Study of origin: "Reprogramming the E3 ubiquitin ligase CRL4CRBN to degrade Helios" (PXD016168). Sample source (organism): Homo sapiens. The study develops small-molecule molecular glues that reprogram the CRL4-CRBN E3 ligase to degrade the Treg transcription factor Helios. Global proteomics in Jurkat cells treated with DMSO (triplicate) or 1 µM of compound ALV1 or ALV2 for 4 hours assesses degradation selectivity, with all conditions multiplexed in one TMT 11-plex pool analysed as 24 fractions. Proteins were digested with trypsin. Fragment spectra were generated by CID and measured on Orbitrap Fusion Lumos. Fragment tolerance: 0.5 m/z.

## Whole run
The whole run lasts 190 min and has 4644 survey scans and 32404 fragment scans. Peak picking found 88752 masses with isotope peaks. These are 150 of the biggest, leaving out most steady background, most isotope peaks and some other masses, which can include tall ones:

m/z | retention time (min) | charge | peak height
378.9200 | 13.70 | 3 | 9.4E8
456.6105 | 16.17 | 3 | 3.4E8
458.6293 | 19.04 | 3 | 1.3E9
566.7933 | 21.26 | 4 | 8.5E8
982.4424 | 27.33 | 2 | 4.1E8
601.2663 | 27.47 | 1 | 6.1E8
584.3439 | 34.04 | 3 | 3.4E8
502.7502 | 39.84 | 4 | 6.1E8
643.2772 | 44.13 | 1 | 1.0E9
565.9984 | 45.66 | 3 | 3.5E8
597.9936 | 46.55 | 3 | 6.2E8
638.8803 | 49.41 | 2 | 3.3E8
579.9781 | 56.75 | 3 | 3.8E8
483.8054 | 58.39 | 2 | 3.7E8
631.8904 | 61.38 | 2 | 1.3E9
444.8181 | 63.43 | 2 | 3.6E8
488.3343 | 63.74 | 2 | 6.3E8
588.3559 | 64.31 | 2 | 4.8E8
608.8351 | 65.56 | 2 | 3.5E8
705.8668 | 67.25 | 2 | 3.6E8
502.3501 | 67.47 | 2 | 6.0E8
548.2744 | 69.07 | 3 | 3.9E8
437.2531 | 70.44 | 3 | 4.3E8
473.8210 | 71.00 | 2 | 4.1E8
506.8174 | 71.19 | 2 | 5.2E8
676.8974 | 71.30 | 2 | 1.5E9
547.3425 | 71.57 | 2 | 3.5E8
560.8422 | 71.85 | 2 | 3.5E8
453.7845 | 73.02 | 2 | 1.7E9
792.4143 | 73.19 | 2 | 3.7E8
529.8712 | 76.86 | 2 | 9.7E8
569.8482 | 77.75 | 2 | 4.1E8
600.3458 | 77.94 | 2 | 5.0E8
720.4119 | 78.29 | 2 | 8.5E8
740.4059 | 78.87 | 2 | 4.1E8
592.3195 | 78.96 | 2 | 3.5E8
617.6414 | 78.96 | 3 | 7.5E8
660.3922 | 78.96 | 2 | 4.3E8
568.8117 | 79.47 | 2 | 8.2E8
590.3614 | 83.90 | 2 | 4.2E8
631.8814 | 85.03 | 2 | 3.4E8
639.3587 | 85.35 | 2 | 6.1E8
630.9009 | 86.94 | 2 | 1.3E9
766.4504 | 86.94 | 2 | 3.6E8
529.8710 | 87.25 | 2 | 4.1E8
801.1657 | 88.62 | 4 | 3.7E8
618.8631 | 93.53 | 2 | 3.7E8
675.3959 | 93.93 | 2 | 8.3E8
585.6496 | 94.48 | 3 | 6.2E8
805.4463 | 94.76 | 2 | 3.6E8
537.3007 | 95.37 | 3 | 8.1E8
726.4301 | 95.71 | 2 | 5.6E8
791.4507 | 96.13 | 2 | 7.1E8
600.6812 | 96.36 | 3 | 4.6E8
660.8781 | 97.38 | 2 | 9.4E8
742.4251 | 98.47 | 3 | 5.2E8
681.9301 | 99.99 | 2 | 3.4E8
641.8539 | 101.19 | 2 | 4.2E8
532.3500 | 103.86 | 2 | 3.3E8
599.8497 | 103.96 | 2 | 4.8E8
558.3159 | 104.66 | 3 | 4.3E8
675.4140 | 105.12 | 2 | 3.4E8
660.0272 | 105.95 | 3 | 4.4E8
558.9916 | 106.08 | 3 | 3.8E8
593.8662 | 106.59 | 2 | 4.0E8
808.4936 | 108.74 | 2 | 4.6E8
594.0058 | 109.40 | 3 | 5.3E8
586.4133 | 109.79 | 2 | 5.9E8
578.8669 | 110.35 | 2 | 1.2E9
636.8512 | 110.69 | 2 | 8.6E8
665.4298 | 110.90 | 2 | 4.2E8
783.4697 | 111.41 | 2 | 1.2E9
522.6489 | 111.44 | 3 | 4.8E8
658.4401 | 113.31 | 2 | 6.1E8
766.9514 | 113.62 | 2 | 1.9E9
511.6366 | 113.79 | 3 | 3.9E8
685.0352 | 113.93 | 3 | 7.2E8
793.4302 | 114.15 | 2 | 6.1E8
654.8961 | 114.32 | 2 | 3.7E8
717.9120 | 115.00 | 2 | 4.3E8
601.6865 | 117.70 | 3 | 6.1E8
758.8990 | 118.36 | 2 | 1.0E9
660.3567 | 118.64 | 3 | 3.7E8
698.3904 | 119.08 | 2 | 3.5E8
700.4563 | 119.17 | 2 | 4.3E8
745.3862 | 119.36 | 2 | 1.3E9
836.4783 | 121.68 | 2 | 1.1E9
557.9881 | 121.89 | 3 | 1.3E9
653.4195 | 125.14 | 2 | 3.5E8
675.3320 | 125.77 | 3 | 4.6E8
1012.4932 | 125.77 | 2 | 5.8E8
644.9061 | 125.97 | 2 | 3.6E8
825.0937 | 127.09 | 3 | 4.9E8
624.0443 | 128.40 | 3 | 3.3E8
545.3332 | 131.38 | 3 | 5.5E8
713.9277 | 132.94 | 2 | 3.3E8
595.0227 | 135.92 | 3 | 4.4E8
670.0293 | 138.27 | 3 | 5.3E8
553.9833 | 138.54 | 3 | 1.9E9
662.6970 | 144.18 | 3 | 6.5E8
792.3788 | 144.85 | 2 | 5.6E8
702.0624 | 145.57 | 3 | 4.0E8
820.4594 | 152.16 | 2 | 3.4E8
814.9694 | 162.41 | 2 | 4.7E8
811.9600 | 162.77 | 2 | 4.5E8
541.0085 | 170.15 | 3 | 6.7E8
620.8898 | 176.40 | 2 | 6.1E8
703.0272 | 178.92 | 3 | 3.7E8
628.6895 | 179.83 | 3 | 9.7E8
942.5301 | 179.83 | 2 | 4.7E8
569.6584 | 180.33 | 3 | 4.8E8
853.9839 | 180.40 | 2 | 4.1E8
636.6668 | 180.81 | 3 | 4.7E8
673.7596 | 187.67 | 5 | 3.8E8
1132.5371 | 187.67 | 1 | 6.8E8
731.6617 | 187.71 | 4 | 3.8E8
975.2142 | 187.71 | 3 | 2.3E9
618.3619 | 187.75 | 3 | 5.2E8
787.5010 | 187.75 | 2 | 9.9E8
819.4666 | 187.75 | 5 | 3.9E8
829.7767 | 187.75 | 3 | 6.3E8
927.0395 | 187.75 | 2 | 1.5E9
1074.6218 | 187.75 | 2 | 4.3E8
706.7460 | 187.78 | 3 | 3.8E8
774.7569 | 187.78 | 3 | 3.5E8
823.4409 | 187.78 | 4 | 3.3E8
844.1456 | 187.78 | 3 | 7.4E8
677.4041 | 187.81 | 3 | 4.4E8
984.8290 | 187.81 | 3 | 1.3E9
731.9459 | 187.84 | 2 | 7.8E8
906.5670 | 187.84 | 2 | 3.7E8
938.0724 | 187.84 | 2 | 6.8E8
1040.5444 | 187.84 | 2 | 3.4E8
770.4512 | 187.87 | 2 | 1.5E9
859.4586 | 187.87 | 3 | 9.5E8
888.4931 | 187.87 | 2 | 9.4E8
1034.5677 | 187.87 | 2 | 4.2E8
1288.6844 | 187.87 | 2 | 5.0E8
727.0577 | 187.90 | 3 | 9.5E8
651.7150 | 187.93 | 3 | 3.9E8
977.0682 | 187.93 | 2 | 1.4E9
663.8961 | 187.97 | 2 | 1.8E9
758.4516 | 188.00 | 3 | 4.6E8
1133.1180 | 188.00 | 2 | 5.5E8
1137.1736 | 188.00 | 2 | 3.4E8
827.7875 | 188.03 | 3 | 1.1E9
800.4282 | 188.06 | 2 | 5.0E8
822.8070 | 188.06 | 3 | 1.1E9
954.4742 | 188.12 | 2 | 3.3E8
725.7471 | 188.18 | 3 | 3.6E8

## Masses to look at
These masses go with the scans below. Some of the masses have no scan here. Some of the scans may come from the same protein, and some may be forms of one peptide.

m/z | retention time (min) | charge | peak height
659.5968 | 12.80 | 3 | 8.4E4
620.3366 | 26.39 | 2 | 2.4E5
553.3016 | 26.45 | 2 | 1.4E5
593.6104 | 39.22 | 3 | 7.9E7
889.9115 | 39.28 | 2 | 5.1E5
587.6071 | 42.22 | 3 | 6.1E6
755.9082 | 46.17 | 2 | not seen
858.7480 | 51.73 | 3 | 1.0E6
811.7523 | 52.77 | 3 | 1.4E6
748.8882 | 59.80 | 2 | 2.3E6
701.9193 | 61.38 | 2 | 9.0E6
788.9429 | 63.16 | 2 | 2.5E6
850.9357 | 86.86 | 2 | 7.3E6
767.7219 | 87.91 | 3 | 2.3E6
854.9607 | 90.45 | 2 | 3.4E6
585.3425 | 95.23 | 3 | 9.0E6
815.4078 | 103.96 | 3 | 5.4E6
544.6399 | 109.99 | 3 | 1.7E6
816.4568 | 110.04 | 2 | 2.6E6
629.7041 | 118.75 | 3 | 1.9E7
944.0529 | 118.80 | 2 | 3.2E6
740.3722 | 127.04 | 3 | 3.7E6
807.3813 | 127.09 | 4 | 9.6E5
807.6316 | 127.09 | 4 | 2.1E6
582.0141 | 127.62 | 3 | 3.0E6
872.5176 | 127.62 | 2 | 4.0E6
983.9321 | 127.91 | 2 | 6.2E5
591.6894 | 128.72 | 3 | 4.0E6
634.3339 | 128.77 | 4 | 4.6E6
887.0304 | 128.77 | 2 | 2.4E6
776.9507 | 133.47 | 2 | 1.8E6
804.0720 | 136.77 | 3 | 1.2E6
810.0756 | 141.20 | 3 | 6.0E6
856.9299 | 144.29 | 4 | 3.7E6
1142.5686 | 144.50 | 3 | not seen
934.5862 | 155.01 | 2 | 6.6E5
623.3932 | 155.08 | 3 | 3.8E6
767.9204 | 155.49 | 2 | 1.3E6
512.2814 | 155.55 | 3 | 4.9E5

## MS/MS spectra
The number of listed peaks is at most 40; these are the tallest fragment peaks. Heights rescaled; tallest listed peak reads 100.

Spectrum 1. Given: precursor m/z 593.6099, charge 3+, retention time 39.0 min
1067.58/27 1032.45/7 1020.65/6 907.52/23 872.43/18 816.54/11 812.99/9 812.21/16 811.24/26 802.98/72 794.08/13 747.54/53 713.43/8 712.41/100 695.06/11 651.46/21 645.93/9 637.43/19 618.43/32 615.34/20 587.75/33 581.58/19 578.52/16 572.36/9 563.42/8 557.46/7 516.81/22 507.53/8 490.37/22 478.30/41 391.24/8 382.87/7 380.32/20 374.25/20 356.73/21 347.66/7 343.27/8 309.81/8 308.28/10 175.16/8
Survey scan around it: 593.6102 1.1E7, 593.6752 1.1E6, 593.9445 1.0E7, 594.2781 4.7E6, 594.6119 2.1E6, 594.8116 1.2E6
Peak identities: 175.16 y1, 308.28 y5(2+), 309.81 b3(2+), 343.27 b1, 347.66 y6-18(2+), 356.73 y6(2+), 374.25 y3-17 or b4(2+), 391.24 y3, 478.30 y4, 490.37 b2, 516.81 y8(2+), 572.36 y9-18(2+), 581.58 y9(2+), 587.75 p-18(3+), 615.34 y5, 618.43 b3, 651.46 b8(2+), 695.06 b9(2+), 712.41 y6, 713.43 y6 isotope, 747.54 b4, 794.08 b11-18(2+), 802.98 b11(2+), 872.43 y7, 907.52 b5, 1032.45 y8, 1067.58 b6
Match: [TMT6plex]-LFQEC[Carbamidomethyl]C[Carbamidomethyl]PHSTDR
Confidence: almost certain

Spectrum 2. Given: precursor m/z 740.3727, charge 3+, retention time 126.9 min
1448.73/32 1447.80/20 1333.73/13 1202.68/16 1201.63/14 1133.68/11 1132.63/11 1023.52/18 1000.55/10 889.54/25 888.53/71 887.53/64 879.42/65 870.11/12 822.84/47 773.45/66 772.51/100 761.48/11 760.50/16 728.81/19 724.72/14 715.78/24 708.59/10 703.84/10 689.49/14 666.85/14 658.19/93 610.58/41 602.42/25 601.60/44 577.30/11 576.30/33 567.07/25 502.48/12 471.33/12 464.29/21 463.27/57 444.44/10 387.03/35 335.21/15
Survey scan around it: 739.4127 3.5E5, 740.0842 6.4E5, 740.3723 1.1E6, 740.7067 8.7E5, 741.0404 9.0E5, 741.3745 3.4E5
Peak identities: 335.21 y2, 387.03 y6(2+), 444.44 y7(2+), 463.27 y3, 464.29 y3 isotope, 471.33 b3, 502.48 b8(2+), 567.07 b9(2+), 576.30 y4, 577.30 y4 isotope, 601.60 b10-18(2+), 610.58 b10(2+), 658.19 b11-18(2+), 689.49 b5, 724.72 b12(2+), 760.50 b6, 772.51 y6, 822.84 b14(2+), 870.11 b15-18(2+), 879.42 b15(2+), 887.53 y7, 888.53 b7, 889.54 b7 isotope, 1000.55 y8, 1132.63 b9, 1201.63 b10-18, 1447.80 b12
Match: [TMT6plex]-AGIMSAQDESLDPVIQC[Carbamidomethyl]R
Confidence: almost certain

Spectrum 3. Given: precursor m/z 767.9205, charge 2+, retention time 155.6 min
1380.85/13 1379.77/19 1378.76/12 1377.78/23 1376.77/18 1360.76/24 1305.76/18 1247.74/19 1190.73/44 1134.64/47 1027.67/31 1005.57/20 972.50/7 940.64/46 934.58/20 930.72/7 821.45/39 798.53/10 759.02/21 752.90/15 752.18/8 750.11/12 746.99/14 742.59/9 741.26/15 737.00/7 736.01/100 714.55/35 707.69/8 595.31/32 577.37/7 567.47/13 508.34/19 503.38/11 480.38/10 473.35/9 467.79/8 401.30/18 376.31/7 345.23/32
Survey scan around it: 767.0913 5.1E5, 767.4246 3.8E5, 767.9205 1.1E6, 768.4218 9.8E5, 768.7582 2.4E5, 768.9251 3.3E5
Peak identities: 345.23 b1, 401.30 y3, 480.38 a2, 508.34 b2, 567.47 a3, 577.37 b3-18, 595.31 b3, 714.55 y6, 759.02 p-18(2+), 821.45 b5, 934.58 b6, 940.64 y8, 1005.57 b7, 1027.67 y9, 1134.64 b8, 1190.73 y10, 1247.74 b9, 1360.76 b10
Match: [TMT6plex]-DYSPELAELIR
Confidence: almost certain

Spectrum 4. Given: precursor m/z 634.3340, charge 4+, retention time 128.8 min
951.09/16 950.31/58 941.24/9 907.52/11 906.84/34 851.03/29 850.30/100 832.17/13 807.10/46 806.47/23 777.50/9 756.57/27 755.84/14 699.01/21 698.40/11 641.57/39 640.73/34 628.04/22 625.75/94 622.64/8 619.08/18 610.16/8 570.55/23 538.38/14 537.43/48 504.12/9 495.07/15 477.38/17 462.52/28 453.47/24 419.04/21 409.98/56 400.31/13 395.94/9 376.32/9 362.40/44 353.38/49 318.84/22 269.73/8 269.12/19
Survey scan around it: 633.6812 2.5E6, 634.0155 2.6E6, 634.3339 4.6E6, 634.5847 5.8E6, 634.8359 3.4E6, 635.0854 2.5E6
Peak identities: 318.84 b4(2+), 362.40 b5(2+), 376.32 y1, 400.31 b2, 419.04 b6(2+), 462.52 b7(2+), 477.38 y2, 537.43 b3, 538.38 b3 isotope, 570.55 b9(2+), 619.08 b10-18(2+), 628.04 b10(2+), 640.73 y3 or y8(2+), 698.40 y9(2+), 755.84 y10(2+), 777.50 y4, 850.30 y12(2+), 906.84 y13(2+), 907.52 y5-17, 941.24 y14-18(2+), 950.31 y14(2+)
Match: [TMT6plex]-GLHVSLSTDDPMQFHYTK[TMT6plex]
Confidence: almost certain

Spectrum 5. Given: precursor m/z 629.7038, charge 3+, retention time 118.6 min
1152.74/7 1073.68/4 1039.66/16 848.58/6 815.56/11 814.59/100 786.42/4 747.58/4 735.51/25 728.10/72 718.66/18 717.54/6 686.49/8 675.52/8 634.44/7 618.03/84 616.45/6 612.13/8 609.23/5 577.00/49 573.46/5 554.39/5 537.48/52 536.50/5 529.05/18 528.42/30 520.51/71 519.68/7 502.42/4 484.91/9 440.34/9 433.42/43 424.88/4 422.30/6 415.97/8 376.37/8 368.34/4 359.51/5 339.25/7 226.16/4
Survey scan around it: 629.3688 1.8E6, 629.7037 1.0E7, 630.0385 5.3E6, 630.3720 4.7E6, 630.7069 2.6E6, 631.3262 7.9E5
Peak identities: 368.34 y5(2+), 376.37 y1, 424.88 y6(2+), 433.42 y2, 484.91 b7(2+), 502.42 y3-18, 520.51 b8(2+) or y3, 528.42 y9-18(2+), 537.48 y9(2+), 573.46 b3, 577.00 b9(2+), 616.45 y4-18, 634.44 y4, 675.52 b11-18(2+), 686.49 b4, 717.54 y5-18, 728.10 b12(2+), 735.51 y5, 747.58 b13-18(2+), 814.59 b5, 815.56 b5 isotope, 848.58 y6, 1039.66 b8, 1073.68 y9, 1152.74 b9
Match: [TMT6plex]-ELTLQPGALTNSGK[TMT6plex]
Confidence: almost certain

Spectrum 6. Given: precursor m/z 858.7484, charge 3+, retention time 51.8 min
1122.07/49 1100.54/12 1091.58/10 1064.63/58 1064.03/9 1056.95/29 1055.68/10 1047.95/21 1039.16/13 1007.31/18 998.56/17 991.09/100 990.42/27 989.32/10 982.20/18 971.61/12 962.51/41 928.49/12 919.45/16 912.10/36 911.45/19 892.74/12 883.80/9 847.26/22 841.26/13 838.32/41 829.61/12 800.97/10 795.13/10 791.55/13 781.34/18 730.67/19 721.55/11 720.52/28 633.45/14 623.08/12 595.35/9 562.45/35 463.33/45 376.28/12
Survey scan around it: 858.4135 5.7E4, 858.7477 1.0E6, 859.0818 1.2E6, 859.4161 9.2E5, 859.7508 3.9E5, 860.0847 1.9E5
Peak identities: 376.28 y1, 463.33 y2, 562.45 y3, 595.35 b6, 623.08 y10(2+), 633.45 y4, 720.52 y5, 721.55 y5 isotope, 730.67 y12(2+), 781.34 y13(2+), 791.55 y6, 800.97 y21(3+), 838.32 y14(2+), 892.74 b17(2+) or y7, 911.45 y15(2+), 971.61 b19(2+), 990.42 y17(2+), 1007.31 b20(2+), 1064.03 y18(2+)
Match: SSSADFGTFNTSQSHQTASAVSK[TMT6plex]
Confidence: almost certain

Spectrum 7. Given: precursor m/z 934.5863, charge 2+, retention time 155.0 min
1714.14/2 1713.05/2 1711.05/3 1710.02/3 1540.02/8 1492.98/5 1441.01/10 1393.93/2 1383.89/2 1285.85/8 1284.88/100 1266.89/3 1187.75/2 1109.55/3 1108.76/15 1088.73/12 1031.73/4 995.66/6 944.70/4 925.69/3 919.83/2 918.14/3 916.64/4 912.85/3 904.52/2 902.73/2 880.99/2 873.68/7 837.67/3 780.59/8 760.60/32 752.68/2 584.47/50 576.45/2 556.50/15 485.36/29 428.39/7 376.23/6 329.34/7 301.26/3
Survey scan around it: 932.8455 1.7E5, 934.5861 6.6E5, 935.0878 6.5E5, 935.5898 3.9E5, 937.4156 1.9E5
Peak identities: 301.26 a1, 329.34 b1, 376.23 y1, 428.39 b2, 485.36 b3, 556.50 a4, 576.45 y3, 584.47 b4, 752.68 a6, 760.60 y5, 780.59 b6, 837.67 b7, 873.68 y6, 925.69 p-18(2+), 944.70 y7, 995.66 b9, 1031.73 y8, 1088.73 y9, 1108.76 b10, 1266.89 y11-18, 1284.88 y11, 1285.85 y11 isotope, 1383.89 y12, 1393.93 b13, 1441.01 y13, 1492.98 b14, 1540.02 y14
Match: [TMT6plex]-VVGVPVGSALPSTVK[TMT6plex]
Confidence: almost certain

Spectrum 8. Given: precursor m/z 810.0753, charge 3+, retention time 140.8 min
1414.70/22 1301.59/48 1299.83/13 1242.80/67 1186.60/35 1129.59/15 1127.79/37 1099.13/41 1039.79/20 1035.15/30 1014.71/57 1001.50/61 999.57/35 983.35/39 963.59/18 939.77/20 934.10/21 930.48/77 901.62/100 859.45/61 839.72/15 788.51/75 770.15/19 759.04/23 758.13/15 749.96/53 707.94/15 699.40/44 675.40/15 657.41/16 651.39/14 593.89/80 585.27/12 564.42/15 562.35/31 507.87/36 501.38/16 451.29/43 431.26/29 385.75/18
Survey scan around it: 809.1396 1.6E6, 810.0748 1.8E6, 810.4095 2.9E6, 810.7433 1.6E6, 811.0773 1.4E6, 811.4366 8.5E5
Peak identities: 431.26 y4, 501.38 y9(2+), 562.35 y5, 564.42 b8(2+), 593.89 y11(2+), 651.39 y12(2+), 657.41 b4-18, 675.40 b4, 699.40 y6, 707.94 y13(2+), 749.96 b12(2+), 788.51 b5, 859.45 y7, 901.62 b6, 930.48 y8, 934.10 b15(2+), 999.57 b16(2+), 1001.50 y9, 1014.71 b7, 1035.15 b17(2+), 1099.13 b18(2+), 1127.79 b8 or b19(2+), 1129.59 y10, 1186.60 y11, 1242.80 b9, 1299.83 b10, 1301.59 y12, 1414.70 y13
Match: [TMT6plex]-C[Carbamidomethyl]SPTLLLLN[Deamidated]GQAAC[Carbamidomethyl]HMAQGR
Confidence: almost certain

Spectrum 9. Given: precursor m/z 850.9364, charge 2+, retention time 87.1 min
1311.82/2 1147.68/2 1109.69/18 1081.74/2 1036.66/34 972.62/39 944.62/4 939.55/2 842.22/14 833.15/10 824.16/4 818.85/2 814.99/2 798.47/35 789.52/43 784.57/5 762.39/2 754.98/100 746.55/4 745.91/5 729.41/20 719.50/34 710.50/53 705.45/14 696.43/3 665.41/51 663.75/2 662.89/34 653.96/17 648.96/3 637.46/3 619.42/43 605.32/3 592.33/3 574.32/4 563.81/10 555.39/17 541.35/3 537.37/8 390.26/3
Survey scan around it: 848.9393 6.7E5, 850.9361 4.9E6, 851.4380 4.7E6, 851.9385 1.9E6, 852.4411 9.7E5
Peak identities: 390.26 b1, 537.37 b2, 555.39 b7(2+), 592.33 y6, 619.42 b8(2+), 637.46 a3, 653.96 b9-18(2+), 662.89 b9(2+), 665.41 b3, 719.50 b10(2+), 729.41 y7, 754.98 b11(2+), 762.39 b4, 798.47 b12(2+), 842.22 p-18(2+), 939.55 y9, 944.62 a6, 972.62 b6, 1036.66 y10, 1081.74 a7, 1109.69 b7, 1147.68 y11-17, 1311.82 y12
Match: [TMT6plex]-C[Carbamidomethyl]FQPPIHQSLASS
Confidence: almost certain

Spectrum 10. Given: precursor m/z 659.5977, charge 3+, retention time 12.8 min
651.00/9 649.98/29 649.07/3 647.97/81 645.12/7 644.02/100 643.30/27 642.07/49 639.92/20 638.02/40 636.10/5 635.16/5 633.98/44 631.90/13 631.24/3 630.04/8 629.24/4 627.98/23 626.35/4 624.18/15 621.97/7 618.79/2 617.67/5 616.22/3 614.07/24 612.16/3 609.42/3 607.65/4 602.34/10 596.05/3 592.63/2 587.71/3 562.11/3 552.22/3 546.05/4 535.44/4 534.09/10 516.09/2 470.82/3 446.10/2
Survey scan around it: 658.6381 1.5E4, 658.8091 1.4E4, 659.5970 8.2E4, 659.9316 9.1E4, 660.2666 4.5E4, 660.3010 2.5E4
Peak identities: no ion series assigned
Match: no peptide assigned

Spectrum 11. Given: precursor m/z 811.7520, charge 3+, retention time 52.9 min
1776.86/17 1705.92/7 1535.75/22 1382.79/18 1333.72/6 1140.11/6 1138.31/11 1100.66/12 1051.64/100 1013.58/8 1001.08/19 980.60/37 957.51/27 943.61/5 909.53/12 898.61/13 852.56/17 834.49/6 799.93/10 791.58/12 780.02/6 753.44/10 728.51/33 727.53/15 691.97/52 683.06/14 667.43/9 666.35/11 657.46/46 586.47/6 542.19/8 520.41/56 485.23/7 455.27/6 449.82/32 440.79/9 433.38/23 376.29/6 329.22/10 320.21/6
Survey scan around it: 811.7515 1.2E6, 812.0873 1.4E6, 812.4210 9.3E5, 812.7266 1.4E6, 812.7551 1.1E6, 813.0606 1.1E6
Peak identities: 329.22 y4(2+), 376.29 y1, 433.38 y2, 449.82 y7(2+), 455.27 b7(2+), 485.23 y13(3+), 520.41 y3, 586.47 y10(2+), 657.46 y4, 666.35 b4, 683.06 y12-18(2+), 691.97 y12(2+), 727.53 y13(2+), 728.51 y5, 753.44 b5, 791.58 y15(2+), 834.49 b6-18, 852.56 b6, 898.61 y7, 909.53 b7, 957.51 b18(2+), 980.60 b8, 1001.08 b19(2+), 1013.58 y8, 1051.64 b9, 1100.66 y9, 1333.72 b12, 1382.79 y12, 1535.75 b14, 1705.92 b16, 1776.86 b17
Match: [TMT6plex]-GYSESVGAAPNASDGLAHSGK[TMT6plex]
Confidence: almost certain

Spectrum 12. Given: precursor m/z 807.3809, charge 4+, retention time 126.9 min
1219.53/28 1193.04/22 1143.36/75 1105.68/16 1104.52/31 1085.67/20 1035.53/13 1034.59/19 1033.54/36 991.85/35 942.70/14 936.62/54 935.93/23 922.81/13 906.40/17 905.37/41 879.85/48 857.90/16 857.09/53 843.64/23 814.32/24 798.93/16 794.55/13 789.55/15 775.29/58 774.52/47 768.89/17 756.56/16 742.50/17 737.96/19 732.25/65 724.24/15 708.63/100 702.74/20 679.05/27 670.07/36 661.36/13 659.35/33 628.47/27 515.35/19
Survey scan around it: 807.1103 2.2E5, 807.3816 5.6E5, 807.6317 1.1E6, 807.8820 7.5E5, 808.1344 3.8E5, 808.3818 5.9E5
Peak identities: 515.35 b3, 628.47 b4, 659.35 y5, 661.36 y16(3+), 670.07 b16(3+), 679.05 y11(2+), 708.63 b17(3+), 724.24 y18(3+), 732.25 b18(3+), 742.50 b5, 774.52 y6, 814.32 b13(2+), 843.64 b6, 857.09 b21(3+), 879.85 b14(2+), 905.37 y7, 906.40 y7 isotope, 922.81 y15(2+), 935.93 b15(2+), 942.70 b7, 991.85 y16(2+), 1033.54 y8, 1034.59 y8 isotope, 1085.67 y18(2+), 1104.52 y9, 1105.68 y9 isotope, 1143.36 y19(2+), 1219.53 y10
Match: [TMT6plex]-VSVINTVDTSHEDMIHDAQMDYYGTR
Confidence: almost certain

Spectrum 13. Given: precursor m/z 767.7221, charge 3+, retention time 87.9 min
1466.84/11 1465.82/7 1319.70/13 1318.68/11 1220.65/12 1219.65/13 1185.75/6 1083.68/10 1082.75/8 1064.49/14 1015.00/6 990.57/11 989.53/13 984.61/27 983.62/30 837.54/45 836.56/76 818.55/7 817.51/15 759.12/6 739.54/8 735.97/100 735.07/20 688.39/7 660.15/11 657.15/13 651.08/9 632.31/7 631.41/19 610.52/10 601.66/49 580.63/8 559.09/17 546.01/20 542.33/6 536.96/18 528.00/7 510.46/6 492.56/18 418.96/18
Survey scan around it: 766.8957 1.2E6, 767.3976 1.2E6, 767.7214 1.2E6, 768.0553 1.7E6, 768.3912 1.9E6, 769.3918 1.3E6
Peak identities: 418.96 y7(2+), 492.56 y8(2+), 510.46 y4, 536.96 b9-18(2+), 546.01 b9(2+), 601.66 b10-18(2+), 610.52 b10(2+), 631.41 b4, 632.31 b4 isotope, 651.08 b11-18(2+), 657.15 y11(2+), 660.15 b11(2+), 688.39 b5, 739.54 y6, 817.51 b6, 836.56 y7, 837.54 y7 isotope, 983.62 y8, 989.53 b8, 1064.49 b18(2+), 1082.75 y9, 1219.65 b10, 1220.65 b10 isotope, 1318.68 b11, 1465.82 b12, 1466.84 y13-18
Match: [TMT6plex]-AC[Carbamidomethyl]GLGEGDTEVFPTQHVVR
Confidence: almost certain

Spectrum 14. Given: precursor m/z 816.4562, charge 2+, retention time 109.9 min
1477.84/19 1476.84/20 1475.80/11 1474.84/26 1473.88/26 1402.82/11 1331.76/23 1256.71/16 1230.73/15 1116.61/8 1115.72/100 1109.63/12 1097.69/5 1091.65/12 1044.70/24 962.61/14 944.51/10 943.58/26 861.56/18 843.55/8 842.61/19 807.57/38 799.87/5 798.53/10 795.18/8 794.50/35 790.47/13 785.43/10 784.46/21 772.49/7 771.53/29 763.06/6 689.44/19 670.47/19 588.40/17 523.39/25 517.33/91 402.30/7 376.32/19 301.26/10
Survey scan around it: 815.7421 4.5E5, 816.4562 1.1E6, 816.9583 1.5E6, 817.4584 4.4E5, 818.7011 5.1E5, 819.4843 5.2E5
Peak identities: 301.26 b1, 376.32 y1, 402.30 b2, 517.33 b3, 523.39 y2, 588.40 b4, 670.47 y3, 689.44 b5, 771.53 y4, 790.47 b6, 807.57 p-18(2+), 842.61 y5, 861.56 b7, 943.58 y6, 962.61 b8, 1044.70 y7, 1091.65 b9-18, 1097.69 y8-18, 1109.63 b9, 1115.72 y8, 1116.61 y8 isotope, 1230.73 y9, 1256.71 b10, 1331.76 y10
Match: [TMT6plex]-ATDATTATFFK[TMT6plex]
Confidence: almost certain

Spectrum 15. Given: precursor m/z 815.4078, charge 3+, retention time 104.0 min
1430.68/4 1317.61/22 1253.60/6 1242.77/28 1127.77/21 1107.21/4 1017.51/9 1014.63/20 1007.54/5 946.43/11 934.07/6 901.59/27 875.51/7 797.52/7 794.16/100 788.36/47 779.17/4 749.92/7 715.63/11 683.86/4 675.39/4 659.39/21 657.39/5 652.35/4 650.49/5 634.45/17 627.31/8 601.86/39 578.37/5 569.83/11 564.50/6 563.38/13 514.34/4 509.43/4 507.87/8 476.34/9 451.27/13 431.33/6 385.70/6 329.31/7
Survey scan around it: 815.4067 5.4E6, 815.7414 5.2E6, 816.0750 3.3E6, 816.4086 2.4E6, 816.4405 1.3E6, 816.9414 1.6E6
Against scan 8, this peptide measures about 16.00 Da heavier. Shared peaks include scan 8's b4, b5, b6, b7, b9, b12(2+), b15(2+) and y4. Moved by the same mass, divided by the ion's charge: that scan's b16(2+) to 1007.54, b18(2+) to 1107.21, y5 to 578.37, y7 to 875.51, y8 to 946.43.
Peak identities: 431.33 y4, 451.27 b6(2+), 507.87 b7(2+), 509.43 y9(2+), 578.37 y5, 601.86 y11(2+), 657.39 b4-18, 659.39 y12(2+), 675.39 b4, 715.63 y13(2+) or y6, 749.92 b12(2+), 788.36 b5, 875.51 y7, 901.59 b6, 934.07 b15(2+), 946.43 y8, 1007.54 b16(2+), 1014.63 b7, 1017.51 y9, 1107.21 b18(2+), 1127.77 b8, 1242.77 b9, 1317.61 y12, 1430.68 y13
Match: [TMT6plex]-C[Carbamidomethyl]SPTLLLLN[Deamidated]GQAAC[Carbamidomethyl]HM[Oxidation]AQGR
Confidence: almost certain

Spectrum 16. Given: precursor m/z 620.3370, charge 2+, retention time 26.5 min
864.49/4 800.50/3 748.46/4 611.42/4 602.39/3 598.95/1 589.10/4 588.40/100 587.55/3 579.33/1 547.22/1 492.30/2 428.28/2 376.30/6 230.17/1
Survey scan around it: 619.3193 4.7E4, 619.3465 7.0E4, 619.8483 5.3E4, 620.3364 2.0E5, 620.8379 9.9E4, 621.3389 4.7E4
Peak identities: 376.30 y1, 492.30 b2, 579.33 b3, 587.55 y3-17, 611.42 p-18(2+), 748.46 y5, 864.49 b6
Match: [TMT6plex]-M[Oxidation]DSGLDK[TMT6plex]
Confidence: highly likely

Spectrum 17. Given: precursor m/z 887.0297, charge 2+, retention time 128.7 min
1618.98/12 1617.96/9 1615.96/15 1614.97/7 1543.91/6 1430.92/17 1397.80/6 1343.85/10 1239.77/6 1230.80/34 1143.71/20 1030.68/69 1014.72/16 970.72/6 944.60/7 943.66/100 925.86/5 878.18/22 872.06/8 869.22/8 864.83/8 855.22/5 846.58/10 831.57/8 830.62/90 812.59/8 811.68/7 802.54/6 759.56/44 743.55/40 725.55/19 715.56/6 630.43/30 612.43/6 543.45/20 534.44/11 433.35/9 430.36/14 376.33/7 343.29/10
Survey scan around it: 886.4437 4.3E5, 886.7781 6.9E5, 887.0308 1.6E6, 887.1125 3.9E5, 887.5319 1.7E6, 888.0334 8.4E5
Peak identities: 343.29 b1, 376.33 y1, 430.36 b2, 433.35 y2, 534.44 y3, 543.45 b3, 612.43 b4-18, 630.43 b4, 715.56 a5, 725.55 b5-18, 743.55 b5, 759.56 y5, 802.54 a6, 812.59 b6-18, 830.62 b6, 831.57 b6 isotope, 846.58 y6, 878.18 p-18(2+), 943.66 y7, 944.60 y7 isotope, 1014.72 b8, 1030.68 y8, 1143.71 y9, 1230.80 y10, 1239.77 b10, 1343.85 y11, 1397.80 b12, 1430.92 y12
Match: [TMT6plex]-LSLSLSPSPQTGK[TMT6plex]
Confidence: almost certain

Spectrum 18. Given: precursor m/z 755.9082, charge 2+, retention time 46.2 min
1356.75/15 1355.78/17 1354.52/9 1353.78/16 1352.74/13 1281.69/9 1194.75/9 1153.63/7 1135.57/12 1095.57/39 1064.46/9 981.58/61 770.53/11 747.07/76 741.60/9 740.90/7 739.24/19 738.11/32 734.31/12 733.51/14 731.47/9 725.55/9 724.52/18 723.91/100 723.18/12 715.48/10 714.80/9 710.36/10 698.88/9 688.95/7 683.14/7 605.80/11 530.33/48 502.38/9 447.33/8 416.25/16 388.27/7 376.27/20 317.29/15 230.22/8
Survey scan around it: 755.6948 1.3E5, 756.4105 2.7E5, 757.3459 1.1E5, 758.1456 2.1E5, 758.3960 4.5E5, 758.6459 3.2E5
Peak identities: 317.29 b1, 376.27 y1, 388.27 a2, 416.25 b2, 447.33 y2, 502.38 a3, 530.33 b3, 747.07 p-18(2+), 770.53 y4, 981.58 y6, 1064.46 b7, 1095.57 y7, 1135.57 b8, 1194.75 y8
Match: [TMT6plex]-SVNPNC[Carbamidomethyl]YAK[TMT6plex]
Confidence: almost certain

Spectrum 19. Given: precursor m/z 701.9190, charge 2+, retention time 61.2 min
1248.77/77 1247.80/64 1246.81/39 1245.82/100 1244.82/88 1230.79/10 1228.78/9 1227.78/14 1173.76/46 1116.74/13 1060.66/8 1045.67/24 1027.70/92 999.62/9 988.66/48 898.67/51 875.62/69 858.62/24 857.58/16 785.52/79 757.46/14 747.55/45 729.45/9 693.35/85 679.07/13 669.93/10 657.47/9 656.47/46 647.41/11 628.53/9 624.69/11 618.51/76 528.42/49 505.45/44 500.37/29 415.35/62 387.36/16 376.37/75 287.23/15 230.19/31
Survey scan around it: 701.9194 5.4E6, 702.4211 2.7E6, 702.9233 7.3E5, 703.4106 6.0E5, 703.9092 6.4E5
Peak identities: 287.23 b1, 376.37 y1, 387.36 a2, 415.35 b2, 500.37 a3, 505.45 y2, 528.42 b3, 618.51 y3, 628.53 a4, 656.47 b4, 657.47 b4 isotope, 693.35 p-18(2+), 729.45 y4-18, 747.55 y4, 785.52 b5, 857.58 y5-18, 858.62 y5-17, 875.62 y5, 898.67 b6, 988.66 y6, 999.62 a7, 1027.70 b7, 1116.74 y7
Match: [TMT6plex]-GQIQELEK[TMT6plex]
Confidence: almost certain

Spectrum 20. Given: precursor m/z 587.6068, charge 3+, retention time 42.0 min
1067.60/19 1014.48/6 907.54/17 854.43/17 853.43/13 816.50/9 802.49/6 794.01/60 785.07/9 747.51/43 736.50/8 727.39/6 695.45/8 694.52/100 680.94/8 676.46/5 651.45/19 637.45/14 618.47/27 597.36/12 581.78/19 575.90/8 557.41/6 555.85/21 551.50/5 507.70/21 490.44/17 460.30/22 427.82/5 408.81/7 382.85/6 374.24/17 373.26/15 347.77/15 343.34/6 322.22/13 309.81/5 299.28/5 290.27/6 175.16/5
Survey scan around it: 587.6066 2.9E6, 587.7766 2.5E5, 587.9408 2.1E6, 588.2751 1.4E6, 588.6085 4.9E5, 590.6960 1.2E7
Against scan 1, this peptide measures about 18.01 Da lighter. Shared peaks include that scan's b2, b3, b3(2+), b4, b5, b6, b8(2+) and y1. Moved by the same mass, divided by the ion's charge: that scan's b11(2+) to 794.01, y3 to 373.26, y4 to 460.30, y5 to 597.36, y5(2+) to 299.28.
Peak identities: 175.16 y1, 290.27 y2, 299.28 y5(2+), 309.81 b3(2+), 343.34 b1, 347.77 y6(2+), 373.26 y3, 427.82 y7(2+), 460.30 y4, 490.44 b2, 507.70 y8(2+), 581.78 p-18(3+), 597.36 y5, 618.47 b3, 651.45 b8(2+), 676.46 y6-18, 694.52 y6, 695.45 y6 isotope, 727.39 b10-18(2+), 736.50 b10(2+), 747.51 b4, 785.07 b11-18(2+), 794.01 b11(2+), 854.43 y7, 907.54 b5, 1014.48 y8, 1067.60 b6
Match: [TMT6plex]-LFQEC[Carbamidomethyl]C[Carbamidomethyl]PHST[Dehydrated]DR
Confidence: more likely than not
Alternatives: [TMT6plex]-LFQEC[Carbamidomethyl]C[Carbamidomethyl]PHS[Dehydrated]TDR (less likely); [TMT6plex]-LFQEC[Carbamidomethyl]C[Carbamidomethyl]PHSTD[Dehydrated]R (less likely)

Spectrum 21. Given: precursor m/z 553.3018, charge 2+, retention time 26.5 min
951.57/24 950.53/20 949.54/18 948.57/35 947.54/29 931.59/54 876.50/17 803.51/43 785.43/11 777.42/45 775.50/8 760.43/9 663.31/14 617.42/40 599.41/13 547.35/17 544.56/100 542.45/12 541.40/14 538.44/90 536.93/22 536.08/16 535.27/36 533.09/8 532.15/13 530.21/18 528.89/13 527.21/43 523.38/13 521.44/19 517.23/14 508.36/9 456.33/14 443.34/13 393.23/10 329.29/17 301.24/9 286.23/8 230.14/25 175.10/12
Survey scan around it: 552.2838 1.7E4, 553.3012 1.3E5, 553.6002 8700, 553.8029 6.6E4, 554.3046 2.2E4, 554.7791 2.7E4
Peak identities: 175.10 y1, 286.23 y2-17, 301.24 a1, 329.29 b1, 443.34 b2, 544.56 p-18(2+), 599.41 b4-18, 617.42 b4, 663.31 y5, 760.43 y6-17, 775.50 a5, 777.42 y6, 785.43 b5-18, 803.51 b5, 931.59 b6
Match: [TMT6plex]-VNSSWQR
Confidence: almost certain

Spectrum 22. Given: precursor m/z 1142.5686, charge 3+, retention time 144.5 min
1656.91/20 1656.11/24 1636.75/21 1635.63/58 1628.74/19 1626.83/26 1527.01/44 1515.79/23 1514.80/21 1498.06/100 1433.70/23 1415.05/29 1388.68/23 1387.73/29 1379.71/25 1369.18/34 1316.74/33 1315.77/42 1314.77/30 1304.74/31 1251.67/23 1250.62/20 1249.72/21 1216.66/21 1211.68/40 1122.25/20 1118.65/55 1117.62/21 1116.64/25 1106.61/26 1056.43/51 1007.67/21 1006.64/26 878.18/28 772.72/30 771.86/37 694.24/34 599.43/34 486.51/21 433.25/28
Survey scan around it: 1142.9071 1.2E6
Peak identities: 433.25 y2, 486.51 b2, 599.43 b3, 771.86 b12(2+), 1006.64 y6, 1007.67 y6 isotope, 1056.43 y15(2+), 1116.64 a8, 1118.65 y7-17, 1250.62 y8, 1314.77 b10, 1387.73 y9, 1388.68 y9 isotope, 1515.79 y10, 1626.83 y11-17
Match: [TMT6plex]-QQLAGC[Carbamidomethyl]QEAVNLLQQQHDQ[Deamidated]WEEEGK[TMT6plex]
Confidence: less likely
Alternatives: [TMT6plex]-QQLAGC[Carbamidomethyl]Q[Deamidated]EAVNLLQQQHDQWEEEGK[TMT6plex] (less likely); [TMT6plex]-QQLAGC[Carbamidomethyl]QEAVN[Deamidated]LLQQQHDQWEEEGK[TMT6plex] (less likely); [TMT6plex]-QQLAGC[Carbamidomethyl]QEAVNLLQQQHDQWEEEGK[TMT6plex] via the M+1 peak (less likely)

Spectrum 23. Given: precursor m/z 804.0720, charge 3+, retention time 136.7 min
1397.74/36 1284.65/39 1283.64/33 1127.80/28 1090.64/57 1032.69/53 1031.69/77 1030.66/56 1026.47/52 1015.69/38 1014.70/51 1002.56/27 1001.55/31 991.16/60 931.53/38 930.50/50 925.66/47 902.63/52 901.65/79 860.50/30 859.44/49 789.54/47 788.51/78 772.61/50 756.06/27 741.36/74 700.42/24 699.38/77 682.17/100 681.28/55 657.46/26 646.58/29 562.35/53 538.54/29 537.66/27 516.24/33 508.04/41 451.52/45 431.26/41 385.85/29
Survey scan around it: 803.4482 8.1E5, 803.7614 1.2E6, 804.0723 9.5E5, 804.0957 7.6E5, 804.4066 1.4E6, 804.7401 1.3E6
Against scan 8, the neutral mass is about 18.01 Da lighter. The peaks in common include that scan's b6, b7, y4, y5, y6, y7, y8 and y9. Shifted by that mass, divided by the ion's charge: scan 8's b12(2+) to 741.36, b17(2+) to 1026.47, y12 to 1283.64.
Peak identities: 431.26 y4, 562.35 y5, 657.46 b4-18, 699.38 y6, 700.42 y6 isotope, 741.36 b12(2+), 788.51 b5, 789.54 b5 isotope, 859.44 y7, 860.50 y7 isotope, 901.65 b6, 902.63 b6 isotope, 930.50 y8, 931.53 y8 isotope, 1001.55 y9, 1014.70 b7, 1015.69 b7 isotope, 1026.47 b17(2+), 1127.80 b8, 1283.64 y12
Match: [TMT6plex]-C[Carbamidomethyl]SPTLLLLN[Ammonia-loss]GQAAC[Carbamidomethyl]HMAQGR
Confidence: about even
Alternatives: [TMT6plex]-C[Carbamidomethyl]SPTLLLLNGQ[Ammonia-loss]AAC[Carbamidomethyl]HMAQGR (less likely)

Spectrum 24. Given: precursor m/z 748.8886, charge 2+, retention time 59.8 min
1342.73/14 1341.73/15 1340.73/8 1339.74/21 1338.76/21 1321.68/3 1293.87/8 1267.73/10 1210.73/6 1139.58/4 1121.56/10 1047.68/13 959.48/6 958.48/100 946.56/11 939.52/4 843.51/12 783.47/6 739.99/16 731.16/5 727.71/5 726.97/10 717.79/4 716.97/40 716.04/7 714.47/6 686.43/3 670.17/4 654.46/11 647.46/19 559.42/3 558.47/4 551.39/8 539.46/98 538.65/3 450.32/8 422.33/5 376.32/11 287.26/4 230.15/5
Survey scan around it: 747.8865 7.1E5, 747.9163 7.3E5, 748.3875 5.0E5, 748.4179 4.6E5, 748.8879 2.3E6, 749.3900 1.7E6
Peak identities: 287.26 b1, 376.32 y1, 422.33 a2, 450.32 b2, 539.46 y2, 551.39 b3, 654.46 y3, 686.43 a4, 714.47 b4, 739.99 p-18(2+), 783.47 y4, 843.51 b5, 946.56 y5, 958.48 b6, 959.48 b6 isotope, 1047.68 y6, 1121.56 b7, 1210.73 y7
Match: [TMT6plex]-GYTYEDYK[TMT6plex]
Confidence: almost certain

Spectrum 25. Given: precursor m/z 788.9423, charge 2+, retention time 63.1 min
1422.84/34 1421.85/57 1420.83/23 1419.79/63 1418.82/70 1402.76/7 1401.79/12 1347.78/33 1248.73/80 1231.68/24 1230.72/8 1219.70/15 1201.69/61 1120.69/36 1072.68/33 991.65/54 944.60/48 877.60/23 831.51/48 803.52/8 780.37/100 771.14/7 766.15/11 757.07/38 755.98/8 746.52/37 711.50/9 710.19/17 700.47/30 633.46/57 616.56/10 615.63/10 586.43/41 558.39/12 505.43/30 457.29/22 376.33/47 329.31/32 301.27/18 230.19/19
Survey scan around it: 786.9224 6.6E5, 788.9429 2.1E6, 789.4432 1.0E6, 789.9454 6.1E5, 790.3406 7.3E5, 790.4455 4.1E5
Peak identities: 301.27 a1, 329.31 b1, 376.33 y1, 457.29 b2, 505.43 y2, 558.39 a3, 586.43 b3, 633.46 y3, 700.47 b4, 746.52 y4, 780.37 p-18(2+), 803.52 a5, 831.51 b5, 877.60 y5, 944.60 b6, 991.65 y6, 1072.68 b7, 1120.69 y7, 1201.69 b8, 1230.72 y8-18, 1231.68 y8-17, 1248.73 y8
Match: [TMT6plex]-VQENMIQEK[TMT6plex]
Confidence: almost certain

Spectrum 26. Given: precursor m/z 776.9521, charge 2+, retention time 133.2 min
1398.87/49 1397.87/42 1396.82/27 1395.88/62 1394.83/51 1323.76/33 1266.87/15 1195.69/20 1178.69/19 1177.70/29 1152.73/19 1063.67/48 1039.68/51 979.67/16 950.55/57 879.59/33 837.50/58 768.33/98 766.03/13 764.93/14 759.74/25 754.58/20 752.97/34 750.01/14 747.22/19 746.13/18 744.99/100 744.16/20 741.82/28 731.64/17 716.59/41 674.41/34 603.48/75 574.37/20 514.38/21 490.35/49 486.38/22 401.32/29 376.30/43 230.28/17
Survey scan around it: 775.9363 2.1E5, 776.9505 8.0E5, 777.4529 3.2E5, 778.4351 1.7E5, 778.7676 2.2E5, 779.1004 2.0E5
Peak identities: 376.30 y1, 401.32 b2, 486.38 a3, 490.35 y2, 514.38 b3, 603.48 y3, 674.41 b4, 716.59 y4, 768.33 p-18(2+), 837.50 b5, 879.59 y5, 950.55 b6, 1039.68 y6, 1063.67 b7, 1152.73 y7, 1177.70 b8, 1178.69 b8 isotope, 1266.87 y8
Match: [TMT6plex]-GNLC[Carbamidomethyl]YILNK[TMT6plex]
Confidence: almost certain

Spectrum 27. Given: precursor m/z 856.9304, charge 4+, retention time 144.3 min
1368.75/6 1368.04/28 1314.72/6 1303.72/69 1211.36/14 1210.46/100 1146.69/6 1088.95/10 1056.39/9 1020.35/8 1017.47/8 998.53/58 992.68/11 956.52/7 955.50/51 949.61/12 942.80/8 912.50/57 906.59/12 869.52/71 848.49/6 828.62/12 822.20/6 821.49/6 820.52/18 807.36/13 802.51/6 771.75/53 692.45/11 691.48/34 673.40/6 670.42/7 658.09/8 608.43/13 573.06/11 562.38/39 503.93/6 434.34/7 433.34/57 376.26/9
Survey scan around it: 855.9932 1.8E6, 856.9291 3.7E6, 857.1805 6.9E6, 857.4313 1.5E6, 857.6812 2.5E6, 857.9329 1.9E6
Peak identities: 376.26 y1, 433.34 y2, 434.34 y2 isotope, 503.93 y6(2+), 562.38 y3, 573.06 b8(2+), 608.43 b9(2+), 658.09 b10(2+), 670.42 b4, 673.40 y4-18, 691.48 y4, 692.45 y4 isotope, 771.75 b12(2+), 802.51 y5-18, 820.52 y5, 821.49 y5 isotope, 822.20 y11(2+), 869.52 b6-18, 998.53 b7-17 or y14(2+), 1020.35 b16(2+), 1056.39 y15(2+), 1088.95 b17(2+), 1210.46 b19(2+), 1314.72 b10, 1368.04 b21(2+), 1368.75 y9-18
Match: [TMT6plex]-QQLAGC[Carbamidomethyl]QEAVNLLQQQHDQWEEEGK[TMT6plex]
Confidence: almost certain

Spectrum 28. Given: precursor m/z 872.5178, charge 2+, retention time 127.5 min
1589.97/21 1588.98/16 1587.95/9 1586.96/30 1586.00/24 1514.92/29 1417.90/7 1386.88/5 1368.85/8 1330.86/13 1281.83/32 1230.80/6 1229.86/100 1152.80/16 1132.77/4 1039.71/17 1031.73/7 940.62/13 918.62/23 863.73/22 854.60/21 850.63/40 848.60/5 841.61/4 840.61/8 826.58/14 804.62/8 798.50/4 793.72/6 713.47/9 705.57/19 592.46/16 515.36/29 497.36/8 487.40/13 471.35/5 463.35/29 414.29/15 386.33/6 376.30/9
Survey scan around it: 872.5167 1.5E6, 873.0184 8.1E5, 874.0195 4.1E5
Peak identities: 376.30 y1, 386.33 a2, 414.29 b2, 463.35 y2, 487.40 a3, 497.36 b3-18, 515.36 b3, 592.46 y3, 705.57 y4, 713.47 b5, 798.50 a6, 804.62 y5, 826.58 b6, 863.73 p-18(2+), 918.62 y6, 940.62 b7, 1031.73 y7, 1039.71 b8, 1132.77 y8, 1152.80 b9, 1229.86 y9, 1230.80 y9 isotope, 1281.83 b10, 1330.86 y10, 1368.85 b11, 1417.90 y11
Match: [TMT6plex]-PSTPTINVLESK[TMT6plex]
Confidence: almost certain

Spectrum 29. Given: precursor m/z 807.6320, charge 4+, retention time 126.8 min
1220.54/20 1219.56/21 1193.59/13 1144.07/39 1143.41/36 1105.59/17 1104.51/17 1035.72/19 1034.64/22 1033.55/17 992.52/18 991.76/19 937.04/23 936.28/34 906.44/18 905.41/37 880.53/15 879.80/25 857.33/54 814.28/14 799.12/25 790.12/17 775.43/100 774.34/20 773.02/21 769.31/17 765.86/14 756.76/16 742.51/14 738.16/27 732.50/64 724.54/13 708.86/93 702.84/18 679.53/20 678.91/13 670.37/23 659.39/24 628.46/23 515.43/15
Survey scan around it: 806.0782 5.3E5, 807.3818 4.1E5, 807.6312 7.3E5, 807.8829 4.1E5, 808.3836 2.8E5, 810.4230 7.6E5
Peak identities: 515.43 b3, 628.46 b4, 659.39 y5, 678.91 y11(2+), 732.50 b18(3+), 742.51 b5, 774.34 y6, 814.28 b13(2+), 879.80 b14(2+), 905.41 y7, 906.44 y7 isotope, 936.28 b15(2+), 991.76 y16(2+), 1033.55 y8, 1104.51 y9, 1143.41 y19(2+), 1219.56 y10, 1220.54 y10 isotope
Match: [TMT6plex]-VSVINTVDTSHEDMIHDAQMDYYGTR via the M+1 peak
Confidence: almost certain

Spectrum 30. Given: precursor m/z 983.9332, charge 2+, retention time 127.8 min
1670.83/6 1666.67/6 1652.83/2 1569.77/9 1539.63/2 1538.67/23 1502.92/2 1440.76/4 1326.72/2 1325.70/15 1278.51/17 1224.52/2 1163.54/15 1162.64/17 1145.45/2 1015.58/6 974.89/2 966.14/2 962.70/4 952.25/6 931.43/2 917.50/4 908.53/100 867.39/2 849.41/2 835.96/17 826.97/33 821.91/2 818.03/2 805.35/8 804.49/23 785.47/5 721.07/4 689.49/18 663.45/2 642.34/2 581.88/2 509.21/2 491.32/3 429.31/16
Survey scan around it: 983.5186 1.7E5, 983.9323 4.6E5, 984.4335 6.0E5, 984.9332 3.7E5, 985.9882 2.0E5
Peak identities: 429.31 b2, 642.34 y5, 689.49 b4, 804.49 b5, 805.35 y6, 974.89 p-18(2+), 1015.58 b7, 1162.64 b8, 1163.54 y9, 1278.51 y10, 1325.70 b9, 1326.72 b9 isotope, 1440.76 b10, 1538.67 y12, 1539.63 y12 isotope, 1569.77 b11, 1652.83 b12-18, 1666.67 y13, 1670.83 b12
Match: [TMT6plex]-AQPYDPNFYDETYD
Confidence: almost certain

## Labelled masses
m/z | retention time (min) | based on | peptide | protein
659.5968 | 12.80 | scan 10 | unassigned | -
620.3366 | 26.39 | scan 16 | [TMT6plex]-M[Oxidation]DSGLDK[TMT6plex] | GPATCH2L
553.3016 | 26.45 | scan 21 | [TMT6plex]-VNSSWQR | PLPBP
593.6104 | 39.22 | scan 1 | [TMT6plex]-LFQEC[Carbamidomethyl]C[Carbamidomethyl]PHSTDR | HNRNPK
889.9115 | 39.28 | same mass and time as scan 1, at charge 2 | [TMT6plex]-LFQEC[Carbamidomethyl]C[Carbamidomethyl]PHSTDR | HNRNPK
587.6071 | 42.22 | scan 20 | [TMT6plex]-LFQEC[Carbamidomethyl]C[Carbamidomethyl]PHST[Dehydrated]DR (site uncertain) | HNRNPK
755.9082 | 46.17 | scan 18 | [TMT6plex]-SVNPNC[Carbamidomethyl]YAK[TMT6plex] | EZH2 (or a close relative)
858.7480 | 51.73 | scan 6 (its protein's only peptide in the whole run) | SSSADFGTFNTSQSHQTASAVSK[TMT6plex] | AGFG1 (rests on one peptide)
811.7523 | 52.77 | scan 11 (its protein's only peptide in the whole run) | [TMT6plex]-GYSESVGAAPNASDGLAHSGK[TMT6plex] | AXIN1 (rests on one peptide)
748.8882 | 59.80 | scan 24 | [TMT6plex]-GYTYEDYK[TMT6plex] | PNP
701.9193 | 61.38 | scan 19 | [TMT6plex]-GQIQELEK[TMT6plex] | CEP250
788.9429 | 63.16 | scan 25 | [TMT6plex]-VQENMIQEK[TMT6plex] | CEP250
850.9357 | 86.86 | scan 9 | [TMT6plex]-C[Carbamidomethyl]FQPPIHQSLASS | CYFIP1
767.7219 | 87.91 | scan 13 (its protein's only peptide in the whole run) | [TMT6plex]-AC[Carbamidomethyl]GLGEGDTEVFPTQHVVR | GBA2 (rests on one peptide)
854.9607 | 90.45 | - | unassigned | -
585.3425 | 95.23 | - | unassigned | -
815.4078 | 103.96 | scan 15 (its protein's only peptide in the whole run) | [TMT6plex]-C[Carbamidomethyl]SPTLLLLN[Deamidated]GQAAC[Carbamidomethyl]HM[Oxidation]AQGR | COPE (rests on one peptide)
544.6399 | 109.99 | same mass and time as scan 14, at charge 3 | [TMT6plex]-ATDATTATFFK[TMT6plex] | GPATCH2L
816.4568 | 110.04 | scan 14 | [TMT6plex]-ATDATTATFFK[TMT6plex] | GPATCH2L
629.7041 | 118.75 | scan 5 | [TMT6plex]-ELTLQPGALTNSGK[TMT6plex] | SPAG5
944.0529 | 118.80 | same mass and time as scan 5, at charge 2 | [TMT6plex]-ELTLQPGALTNSGK[TMT6plex] | SPAG5
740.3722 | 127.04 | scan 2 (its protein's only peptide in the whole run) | [TMT6plex]-AGIMSAQDESLDPVIQC[Carbamidomethyl]R | HROB (rests on one peptide)
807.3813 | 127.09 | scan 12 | [TMT6plex]-VSVINTVDTSHEDMIHDAQMDYYGTR | SEC13
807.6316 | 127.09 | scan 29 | [TMT6plex]-VSVINTVDTSHEDMIHDAQMDYYGTR via the M+1 peak | SEC13
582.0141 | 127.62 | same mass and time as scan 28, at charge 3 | [TMT6plex]-PSTPTINVLESK[TMT6plex] | EZH2
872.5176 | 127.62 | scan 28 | [TMT6plex]-PSTPTINVLESK[TMT6plex] | EZH2
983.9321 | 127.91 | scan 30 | [TMT6plex]-AQPYDPNFYDETYD | HNRNPK
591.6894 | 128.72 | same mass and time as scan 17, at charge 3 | [TMT6plex]-LSLSLSPSPQTGK[TMT6plex] | SPAG5
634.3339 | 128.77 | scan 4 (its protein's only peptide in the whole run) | [TMT6plex]-GLHVSLSTDDPMQFHYTK[TMT6plex] | AMPD3 (rests on one peptide)
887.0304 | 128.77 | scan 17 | [TMT6plex]-LSLSLSPSPQTGK[TMT6plex] | SPAG5
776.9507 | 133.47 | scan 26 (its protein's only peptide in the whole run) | [TMT6plex]-GNLC[Carbamidomethyl]YILNK[TMT6plex] | RLF (rests on one peptide)
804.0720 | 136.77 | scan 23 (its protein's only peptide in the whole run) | [TMT6plex]-C[Carbamidomethyl]SPTLLLLN[Ammonia-loss]GQAAC[Carbamidomethyl]HMAQGR (uncertain) | COPE, if the peptide is right (rests on one peptide)
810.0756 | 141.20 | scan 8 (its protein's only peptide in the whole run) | [TMT6plex]-C[Carbamidomethyl]SPTLLLLN[Deamidated]GQAAC[Carbamidomethyl]HMAQGR | COPE (rests on one peptide)
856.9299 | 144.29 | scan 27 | [TMT6plex]-QQLAGC[Carbamidomethyl]QEAVNLLQQQHDQWEEEGK[TMT6plex] | CEP250
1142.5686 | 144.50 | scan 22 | [TMT6plex]-QQLAGC[Carbamidomethyl]QEAVNLLQQQHDQ[Deamidated]WEEEGK[TMT6plex] (only a guess) | CEP250, if the peptide is right
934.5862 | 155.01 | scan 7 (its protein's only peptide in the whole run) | [TMT6plex]-VVGVPVGSALPSTVK[TMT6plex] | YEATS2 (rests on one peptide)
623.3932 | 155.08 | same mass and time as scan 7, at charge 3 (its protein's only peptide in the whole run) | [TMT6plex]-VVGVPVGSALPSTVK[TMT6plex] | YEATS2 (rests on one peptide)
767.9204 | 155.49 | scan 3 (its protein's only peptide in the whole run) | [TMT6plex]-DYSPELAELIR | NEK4 (rests on one peptide)
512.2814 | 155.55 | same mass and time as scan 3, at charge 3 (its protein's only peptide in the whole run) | [TMT6plex]-DYSPELAELIR | NEK4 (rests on one peptide)

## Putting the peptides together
- Scans 1, 20 and 30: 2 peptides of Heterogeneous nuclear ribonucleoprotein K (HNRNPK, P61978). These scans cover residues 180-191 and 222-235 of its 463 residues.
- Scans 5 and 17: 2 peptides of Sperm-associated antigen 5 (SPAG5, Q96R06). These scans cover residues 7-19 and 28-41 of its 1193 residues.
- Scans 14 and 16: 2 peptides of G patch domain-containing protein 2-like (GPATCH2L, Q9NWQ4). These scans cover residues 280-286 and 462-472 of its 482 residues.
- Scans 18 and 28: 2 peptides of Histone-lysine N-methyltransferase EZH2 (EZH2, Q15910). These scans cover residues 365-376 and 690-698 of its 746 residues. 1 of the peptides could also come from a close relative.
- Scans 19, 25 and 27: 3 peptides of Centrosome-associated protein CEP250 (CEP250, Q9BV73). These scans cover residues 407-431, 1442-1449 and 2069-2077 of its 2442 residues. Scan 22 may belong here too.